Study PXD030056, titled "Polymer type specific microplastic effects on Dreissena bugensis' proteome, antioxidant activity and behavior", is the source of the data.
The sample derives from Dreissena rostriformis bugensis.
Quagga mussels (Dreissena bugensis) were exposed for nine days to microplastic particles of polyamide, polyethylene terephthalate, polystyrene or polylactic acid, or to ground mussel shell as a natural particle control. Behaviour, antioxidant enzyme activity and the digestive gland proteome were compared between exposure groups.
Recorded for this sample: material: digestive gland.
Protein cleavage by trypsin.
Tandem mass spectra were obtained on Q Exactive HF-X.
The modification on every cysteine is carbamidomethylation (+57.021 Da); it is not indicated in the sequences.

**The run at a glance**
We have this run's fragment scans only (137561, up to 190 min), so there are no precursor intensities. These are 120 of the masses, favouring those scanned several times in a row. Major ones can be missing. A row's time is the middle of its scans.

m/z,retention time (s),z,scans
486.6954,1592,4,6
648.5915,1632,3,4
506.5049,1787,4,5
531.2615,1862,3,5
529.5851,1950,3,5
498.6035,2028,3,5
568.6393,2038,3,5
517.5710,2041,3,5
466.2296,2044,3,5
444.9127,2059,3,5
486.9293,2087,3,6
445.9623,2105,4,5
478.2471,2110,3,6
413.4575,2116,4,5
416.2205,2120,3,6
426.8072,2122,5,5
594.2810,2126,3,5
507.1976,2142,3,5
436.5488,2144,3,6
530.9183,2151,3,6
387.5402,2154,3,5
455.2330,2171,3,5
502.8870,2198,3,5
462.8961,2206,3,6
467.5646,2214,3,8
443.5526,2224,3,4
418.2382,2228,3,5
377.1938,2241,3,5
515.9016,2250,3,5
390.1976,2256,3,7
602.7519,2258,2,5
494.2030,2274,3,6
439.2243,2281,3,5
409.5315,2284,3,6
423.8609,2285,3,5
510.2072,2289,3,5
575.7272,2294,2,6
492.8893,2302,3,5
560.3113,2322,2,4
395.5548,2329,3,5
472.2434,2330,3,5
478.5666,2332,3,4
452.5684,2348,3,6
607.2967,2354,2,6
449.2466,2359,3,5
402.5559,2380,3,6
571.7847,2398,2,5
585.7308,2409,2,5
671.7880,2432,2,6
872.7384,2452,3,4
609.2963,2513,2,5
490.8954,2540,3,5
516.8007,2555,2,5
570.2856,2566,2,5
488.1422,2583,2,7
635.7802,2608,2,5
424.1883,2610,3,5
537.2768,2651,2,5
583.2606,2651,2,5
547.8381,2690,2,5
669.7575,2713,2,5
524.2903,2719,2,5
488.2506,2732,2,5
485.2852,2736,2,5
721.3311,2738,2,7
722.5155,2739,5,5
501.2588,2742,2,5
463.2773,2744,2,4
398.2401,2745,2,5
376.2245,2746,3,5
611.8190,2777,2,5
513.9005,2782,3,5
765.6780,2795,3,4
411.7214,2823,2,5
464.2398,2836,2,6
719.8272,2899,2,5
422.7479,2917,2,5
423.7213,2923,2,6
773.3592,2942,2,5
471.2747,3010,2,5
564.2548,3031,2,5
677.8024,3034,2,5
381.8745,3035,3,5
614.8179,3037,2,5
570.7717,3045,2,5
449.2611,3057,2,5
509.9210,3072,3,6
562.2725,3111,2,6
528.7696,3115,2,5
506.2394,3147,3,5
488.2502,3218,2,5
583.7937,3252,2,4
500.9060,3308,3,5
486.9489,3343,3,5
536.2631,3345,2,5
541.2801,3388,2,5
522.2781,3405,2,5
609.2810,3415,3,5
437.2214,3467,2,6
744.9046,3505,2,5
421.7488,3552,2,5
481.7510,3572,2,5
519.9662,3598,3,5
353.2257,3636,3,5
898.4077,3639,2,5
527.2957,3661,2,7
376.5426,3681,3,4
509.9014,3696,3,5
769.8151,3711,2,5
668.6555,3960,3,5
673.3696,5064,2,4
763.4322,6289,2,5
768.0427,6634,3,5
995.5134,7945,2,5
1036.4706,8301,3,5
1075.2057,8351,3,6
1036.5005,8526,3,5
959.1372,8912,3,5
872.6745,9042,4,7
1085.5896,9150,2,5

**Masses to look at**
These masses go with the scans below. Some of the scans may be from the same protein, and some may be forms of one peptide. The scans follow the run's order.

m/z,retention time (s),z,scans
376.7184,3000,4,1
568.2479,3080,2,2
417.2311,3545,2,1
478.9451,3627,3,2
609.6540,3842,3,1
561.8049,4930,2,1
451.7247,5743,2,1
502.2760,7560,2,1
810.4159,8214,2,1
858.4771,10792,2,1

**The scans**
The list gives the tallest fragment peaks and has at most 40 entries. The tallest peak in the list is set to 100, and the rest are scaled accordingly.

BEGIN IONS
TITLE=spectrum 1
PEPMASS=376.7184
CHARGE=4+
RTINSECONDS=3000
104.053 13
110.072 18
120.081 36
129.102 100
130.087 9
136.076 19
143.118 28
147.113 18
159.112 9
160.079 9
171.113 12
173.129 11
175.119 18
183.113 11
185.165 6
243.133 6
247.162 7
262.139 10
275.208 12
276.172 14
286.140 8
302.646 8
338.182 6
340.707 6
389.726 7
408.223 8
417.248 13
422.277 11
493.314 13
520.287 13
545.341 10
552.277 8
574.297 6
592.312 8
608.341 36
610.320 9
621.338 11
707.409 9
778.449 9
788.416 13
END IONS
Match: QVKPSSVAVDAFKK (firm)
Source protein: Maestro heat-like repeat-containing protein family member 1 (DPMN_177843, A0A9D4IM11, Dreissena polymorpha)
Assigned peaks:
| m/z | ion |
|---|---|
| 120.081 | Imm-F |
| 129.102 | y1-H2O |
| 130.087 | y1-NH3 |
| 147.113 | y1 |
| 247.162 | y4^2+ |
| 275.208 | y2 |
| 286.140 | int(AVD) |
| 389.726 | y7^2+ |
| 422.277 | y3 |
| 493.314 | y4 |
| 608.341 | y5 |
| 610.320 | b6-NH3 |
| 707.409 | y6 |
| 778.449 | y7 |

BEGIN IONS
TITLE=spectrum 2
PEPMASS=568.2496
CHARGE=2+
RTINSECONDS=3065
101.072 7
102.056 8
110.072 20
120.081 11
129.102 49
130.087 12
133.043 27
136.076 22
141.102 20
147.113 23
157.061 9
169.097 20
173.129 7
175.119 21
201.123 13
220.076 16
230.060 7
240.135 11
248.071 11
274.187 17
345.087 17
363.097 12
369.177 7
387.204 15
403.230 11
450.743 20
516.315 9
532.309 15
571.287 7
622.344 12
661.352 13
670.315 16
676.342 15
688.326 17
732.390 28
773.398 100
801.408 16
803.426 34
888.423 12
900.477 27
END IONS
Match: CSDPCIEVR (firm)
Source protein: Maestro heat-like repeat-containing protein family member 1 (DPMN_177843, A0A9D4IM11, Dreissena polymorpha)
Assigned peaks:
| m/z | ion |
|---|---|
| 102.056 | Imm-E |
| 133.043 | a1 |
| 175.119 | y1 |
| 220.076 | a2 |
| 230.060 | b2-H2O |
| 248.071 | b2 |
| 274.187 | y2 |
| 345.087 | b3-H2O |
| 363.097 | b3 |
| 387.204 | y6^2+ |
| 403.230 | y3 |
| 516.315 | y4 |
| 676.342 | y5 |
| 773.398 | y6 |
| 888.423 | y7 |

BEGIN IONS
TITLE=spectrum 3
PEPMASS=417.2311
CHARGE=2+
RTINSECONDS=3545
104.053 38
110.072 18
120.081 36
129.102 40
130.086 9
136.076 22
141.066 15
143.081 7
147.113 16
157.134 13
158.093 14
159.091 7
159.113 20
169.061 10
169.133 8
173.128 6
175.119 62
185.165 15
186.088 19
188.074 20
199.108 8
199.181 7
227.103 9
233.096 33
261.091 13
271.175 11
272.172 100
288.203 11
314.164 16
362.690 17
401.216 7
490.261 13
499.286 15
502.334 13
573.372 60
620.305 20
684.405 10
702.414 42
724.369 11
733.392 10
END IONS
Match: MEATILR (good)
Source protein: Maestro heat-like repeat-containing protein family member 1 (DPMN_177843, A0A9D4IM11, Dreissena polymorpha)
Assigned peaks:
| m/z | ion |
|---|---|
| 104.053 | Imm-M |
| 158.093 | y1-NH3 |
| 175.119 | y1 |
| 233.096 | a2 |
| 261.091 | b2 |
| 271.175 | y2-NH3 |
| 288.203 | y2 |
| 502.334 | y4 |
| 573.372 | y5 |
| 684.405 | y6-H2O |
| 702.414 | y6 |

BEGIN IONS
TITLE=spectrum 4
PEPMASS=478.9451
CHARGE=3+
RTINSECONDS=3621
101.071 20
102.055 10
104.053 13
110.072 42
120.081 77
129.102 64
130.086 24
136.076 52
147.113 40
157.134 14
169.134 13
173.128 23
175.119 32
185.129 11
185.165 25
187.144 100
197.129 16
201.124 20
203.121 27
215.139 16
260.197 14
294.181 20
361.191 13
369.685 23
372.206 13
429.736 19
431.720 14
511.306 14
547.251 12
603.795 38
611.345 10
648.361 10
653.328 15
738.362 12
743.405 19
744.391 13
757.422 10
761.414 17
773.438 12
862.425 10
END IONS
Match: TLAQHHLFQVLK (good)
Source protein: Maestro heat-like repeat-containing protein family member 1 (DPMN_177843, A0A9D4IM11, Dreissena polymorpha)
Assigned peaks:
| m/z | ion |
|---|---|
| 101.071 | Imm-Q |
| 110.072 | Imm-H |
| 120.081 | Imm-F |
| 129.102 | y1-H2O |
| 130.086 | y1-NH3 |
| 147.113 | y1 |
| 187.144 | a2 |
| 197.129 | b2-H2O |
| 215.139 | b2 |
| 260.197 | y2 |
| 511.306 | y8^2+ |

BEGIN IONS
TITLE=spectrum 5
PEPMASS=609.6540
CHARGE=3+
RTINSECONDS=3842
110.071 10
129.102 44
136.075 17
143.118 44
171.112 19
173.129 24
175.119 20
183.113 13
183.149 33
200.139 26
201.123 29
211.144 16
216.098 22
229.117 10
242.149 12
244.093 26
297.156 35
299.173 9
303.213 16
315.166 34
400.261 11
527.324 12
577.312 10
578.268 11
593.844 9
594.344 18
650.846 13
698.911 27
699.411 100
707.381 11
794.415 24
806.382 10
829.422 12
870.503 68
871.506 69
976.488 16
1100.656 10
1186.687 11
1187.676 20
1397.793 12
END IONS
Match: AVDQIGQALHPDHLGQK (good)
Source protein: Maestro heat-like repeat-containing protein family member 1 (DPMN_177843, A0A9D4IM11, Dreissena polymorpha)
Assigned peaks:
| m/z | ion |
|---|---|
| 110.071 | Imm-H |
| 129.102 | y1-H2O |
| 143.118 | a2 |
| 171.112 | b2 |
| 315.166 | y3-NH3 |
| 650.846 | y12^2+ |
| 707.381 | y13^2+ |
| 794.415 | y7 |

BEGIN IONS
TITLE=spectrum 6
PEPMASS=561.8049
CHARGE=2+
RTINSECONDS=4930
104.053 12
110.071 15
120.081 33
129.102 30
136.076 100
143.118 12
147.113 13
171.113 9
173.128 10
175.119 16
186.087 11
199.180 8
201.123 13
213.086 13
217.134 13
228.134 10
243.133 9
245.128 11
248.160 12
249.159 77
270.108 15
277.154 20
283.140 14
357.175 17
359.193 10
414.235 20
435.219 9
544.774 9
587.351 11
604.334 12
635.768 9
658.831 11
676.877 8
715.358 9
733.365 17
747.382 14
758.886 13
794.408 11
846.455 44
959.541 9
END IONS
Match: YLLENIETK (firm)
Source protein: Maestro heat-like repeat-containing protein family member 1 (DPMN_177843, A0A9D4IM11, Dreissena polymorpha)
Assigned peaks:
| m/z | ion |
|---|---|
| 129.102 | y1-H2O |
| 136.076 | Imm-Y |
| 147.113 | y1 |
| 228.134 | int(NI) |
| 243.133 | int(LE) |
| 248.160 | y2 |
| 249.159 | a2 |
| 277.154 | b2 |
| 357.175 | int(LEN) |
| 359.193 | y3-H2O |
| 604.334 | y5 |
| 715.358 | y6-H2O |
| 733.365 | y6 |
| 846.455 | y7 |
| 959.541 | y8 |

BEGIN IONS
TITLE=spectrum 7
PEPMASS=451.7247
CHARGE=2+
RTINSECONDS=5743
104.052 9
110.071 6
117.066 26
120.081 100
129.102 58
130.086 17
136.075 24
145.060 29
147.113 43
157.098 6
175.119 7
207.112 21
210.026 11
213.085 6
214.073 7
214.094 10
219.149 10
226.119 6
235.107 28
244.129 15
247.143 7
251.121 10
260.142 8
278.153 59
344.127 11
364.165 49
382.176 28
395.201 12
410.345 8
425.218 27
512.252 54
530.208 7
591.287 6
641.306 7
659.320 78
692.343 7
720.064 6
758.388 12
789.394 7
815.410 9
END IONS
Match: SGVFSFMK (firm)
Source protein: Maestro heat-like repeat-containing protein family member 1 (DPMN_177843, A0A9D4IM11, Dreissena polymorpha)
Assigned peaks:
| m/z | ion |
|---|---|
| 104.052 | Imm-M |
| 117.066 | a2 |
| 120.081 | Imm-F |
| 129.102 | y1-H2O |
| 130.086 | y1-NH3 |
| 145.060 | b2 |
| 147.113 | y1 |
| 157.098 | int(GV) |
| 207.112 | int(FS-CO) |
| 219.149 | int(VF-CO) |
| 226.119 | b3-H2O |
| 235.107 | int(FS) |
| 244.129 | b3 |
| 247.143 | int(VF) |
| 260.142 | y2-H2O |
| 278.153 | y2 |
| 364.165 | int(FSF-H2O) |
| 382.176 | int(FSF) |
| 425.218 | y3 |
| 512.252 | y4 |
| 641.306 | y5-H2O |
| 659.320 | y5 |
| 758.388 | y6 |
| 815.410 | y7 |

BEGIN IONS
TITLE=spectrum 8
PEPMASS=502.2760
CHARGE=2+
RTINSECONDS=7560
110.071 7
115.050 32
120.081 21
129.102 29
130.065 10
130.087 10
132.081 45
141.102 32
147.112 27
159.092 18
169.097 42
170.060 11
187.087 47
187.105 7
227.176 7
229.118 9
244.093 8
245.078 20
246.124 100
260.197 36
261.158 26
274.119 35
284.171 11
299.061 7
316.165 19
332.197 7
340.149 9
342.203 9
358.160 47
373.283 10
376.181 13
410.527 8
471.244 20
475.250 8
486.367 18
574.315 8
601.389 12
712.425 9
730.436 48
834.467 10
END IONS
Match: SWEDLLLK (firm)
Source protein: Maestro heat-like repeat-containing protein family member 1 (DPMN_177843, A0A9D4IM11, Dreissena polymorpha)
Assigned peaks:
| m/z | ion |
|---|---|
| 129.102 | y1-H2O |
| 130.087 | y1-NH3 |
| 147.112 | y1 |
| 159.092 | Imm-W |
| 246.124 | a2 |
| 260.197 | y2 |
| 274.119 | b2 |
| 340.149 | int(EDL-H2O) |
| 342.203 | int(DLL) |
| 358.160 | int(EDL) |
| 373.283 | y3 |
| 471.244 | int(EDLL) |
| 486.367 | y4 |
| 601.389 | y5 |
| 712.425 | y6-H2O |
| 730.436 | y6 |

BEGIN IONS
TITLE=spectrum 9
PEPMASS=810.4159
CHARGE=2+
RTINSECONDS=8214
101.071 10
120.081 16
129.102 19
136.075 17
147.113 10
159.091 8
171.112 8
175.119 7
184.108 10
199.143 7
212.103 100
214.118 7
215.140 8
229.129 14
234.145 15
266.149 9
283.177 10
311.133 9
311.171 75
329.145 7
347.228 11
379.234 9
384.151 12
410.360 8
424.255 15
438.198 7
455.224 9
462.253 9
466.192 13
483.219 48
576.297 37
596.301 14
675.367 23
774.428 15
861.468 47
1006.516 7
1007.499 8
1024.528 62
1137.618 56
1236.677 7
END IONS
Match: GDPNVLYSVVNDLSK (firm)
Source protein: Maestro heat-like repeat-containing protein family member 1 (DPMN_177843, A0A9D4IM11, Dreissena polymorpha)
Assigned peaks:
| m/z | ion |
|---|---|
| 129.102 | y1-H2O |
| 136.075 | Imm-Y |
| 147.113 | y1 |
| 184.108 | int(PN-CO) |
| 199.143 | int(VV) |
| 212.103 | int(PN) |
| 214.118 | int(NV) |
| 234.145 | y2 |
| 311.171 | int(PNV) |
| 329.145 | int(VND) |
| 347.228 | y3 |
| 384.151 | b4 |
| 424.255 | int(PNVL) |
| 455.224 | a5 |
| 462.253 | y4 |
| 466.192 | b5-NH3 |
| 483.219 | b5 |
| 576.297 | y5 |
| 596.301 | b6 |
| 675.367 | y6 |
| 774.428 | y7 |
| 861.468 | y8 |
| 1006.516 | y9-H2O |
| 1007.499 | y9-NH3 |
| 1024.528 | y9 |
| 1137.618 | y10 |
| 1236.677 | y11 |

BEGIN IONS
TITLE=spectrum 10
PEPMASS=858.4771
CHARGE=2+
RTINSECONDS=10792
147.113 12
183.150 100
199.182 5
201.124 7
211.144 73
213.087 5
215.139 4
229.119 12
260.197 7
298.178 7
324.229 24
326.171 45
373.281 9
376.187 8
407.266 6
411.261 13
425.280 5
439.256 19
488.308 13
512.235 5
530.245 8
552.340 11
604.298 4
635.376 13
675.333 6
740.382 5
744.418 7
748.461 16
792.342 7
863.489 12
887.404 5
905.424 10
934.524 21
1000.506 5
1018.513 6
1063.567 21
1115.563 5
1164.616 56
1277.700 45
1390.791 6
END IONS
Match: LDPILSE[Methyl]ADLFDLIK (tentative)
Source protein: Maestro heat-like repeat-containing protein family member 1 (DPMN_177843, A0A9D4IM11, Dreissena polymorpha), if the peptide is right
Assigned peaks:
| m/z | ion |
|---|---|
| 147.113 | y1 |
| 183.150 | int(PI-CO) |
| 201.124 | a2 |
| 211.144 | int(PI) |
| 213.087 | int(DP) |
| 229.119 | b2 |
| 260.197 | y2 |
| 298.178 | a3 |
| 324.229 | int(PIL) |
| 326.171 | b3 |
| 373.281 | y3 |
| 376.187 | int(DLF) |
| 411.261 | a4 |
| 439.256 | b4 |
| 488.308 | y4 |
| 552.340 | b5 |
| 635.376 | y5 |
| 744.418 | y13^2+ |
| 748.461 | y6 |
| 863.489 | y7 |
| 934.524 | y8 |
| 1063.567 | b10-H2O |
| 1164.616 | y10 |
| 1277.700 | y11 |
| 1390.791 | y12 |

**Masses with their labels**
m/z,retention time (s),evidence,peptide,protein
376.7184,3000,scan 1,QVKPSSVAVDAFKK,Maestro heat-like repeat-containing protein family member 1 (A0A9D4IM11)
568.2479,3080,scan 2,CSDPCIEVR,Maestro heat-like repeat-containing protein family member 1 (A0A9D4IM11)
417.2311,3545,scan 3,MEATILR,Maestro heat-like repeat-containing protein family member 1 (A0A9D4IM11)
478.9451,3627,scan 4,TLAQHHLFQVLK,Maestro heat-like repeat-containing protein family member 1 (A0A9D4IM11)
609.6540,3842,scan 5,AVDQIGQALHPDHLGQK,Maestro heat-like repeat-containing protein family member 1 (A0A9D4IM11)
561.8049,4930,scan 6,YLLENIETK,Maestro heat-like repeat-containing protein family member 1 (A0A9D4IM11)
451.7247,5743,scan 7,SGVFSFMK,Maestro heat-like repeat-containing protein family member 1 (A0A9D4IM11)
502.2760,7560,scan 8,SWEDLLLK,Maestro heat-like repeat-containing protein family member 1 (A0A9D4IM11)
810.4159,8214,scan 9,GDPNVLYSVVNDLSK,Maestro heat-like repeat-containing protein family member 1 (A0A9D4IM11)
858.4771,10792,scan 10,LDPILSE[Methyl]ADLFDLIK (only a guess),"Maestro heat-like repeat-containing protein family member 1 (A0A9D4IM11), if the peptide is right"

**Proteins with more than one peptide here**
- Scans 1, 2, 3, 4, 5, 6, 7, 8 and 9: 9 peptides of Maestro heat-like repeat-containing protein family member 1 (DPMN_177843, A0A9D4IM11, Dreissena polymorpha). These scans cover residues 613-620, 730-737, 772-778, 799-815, 963-971, 989-997, 1039-1053, 1134-1145 and 1287-1300 of its 1670 residues. Scan 10 may belong here too.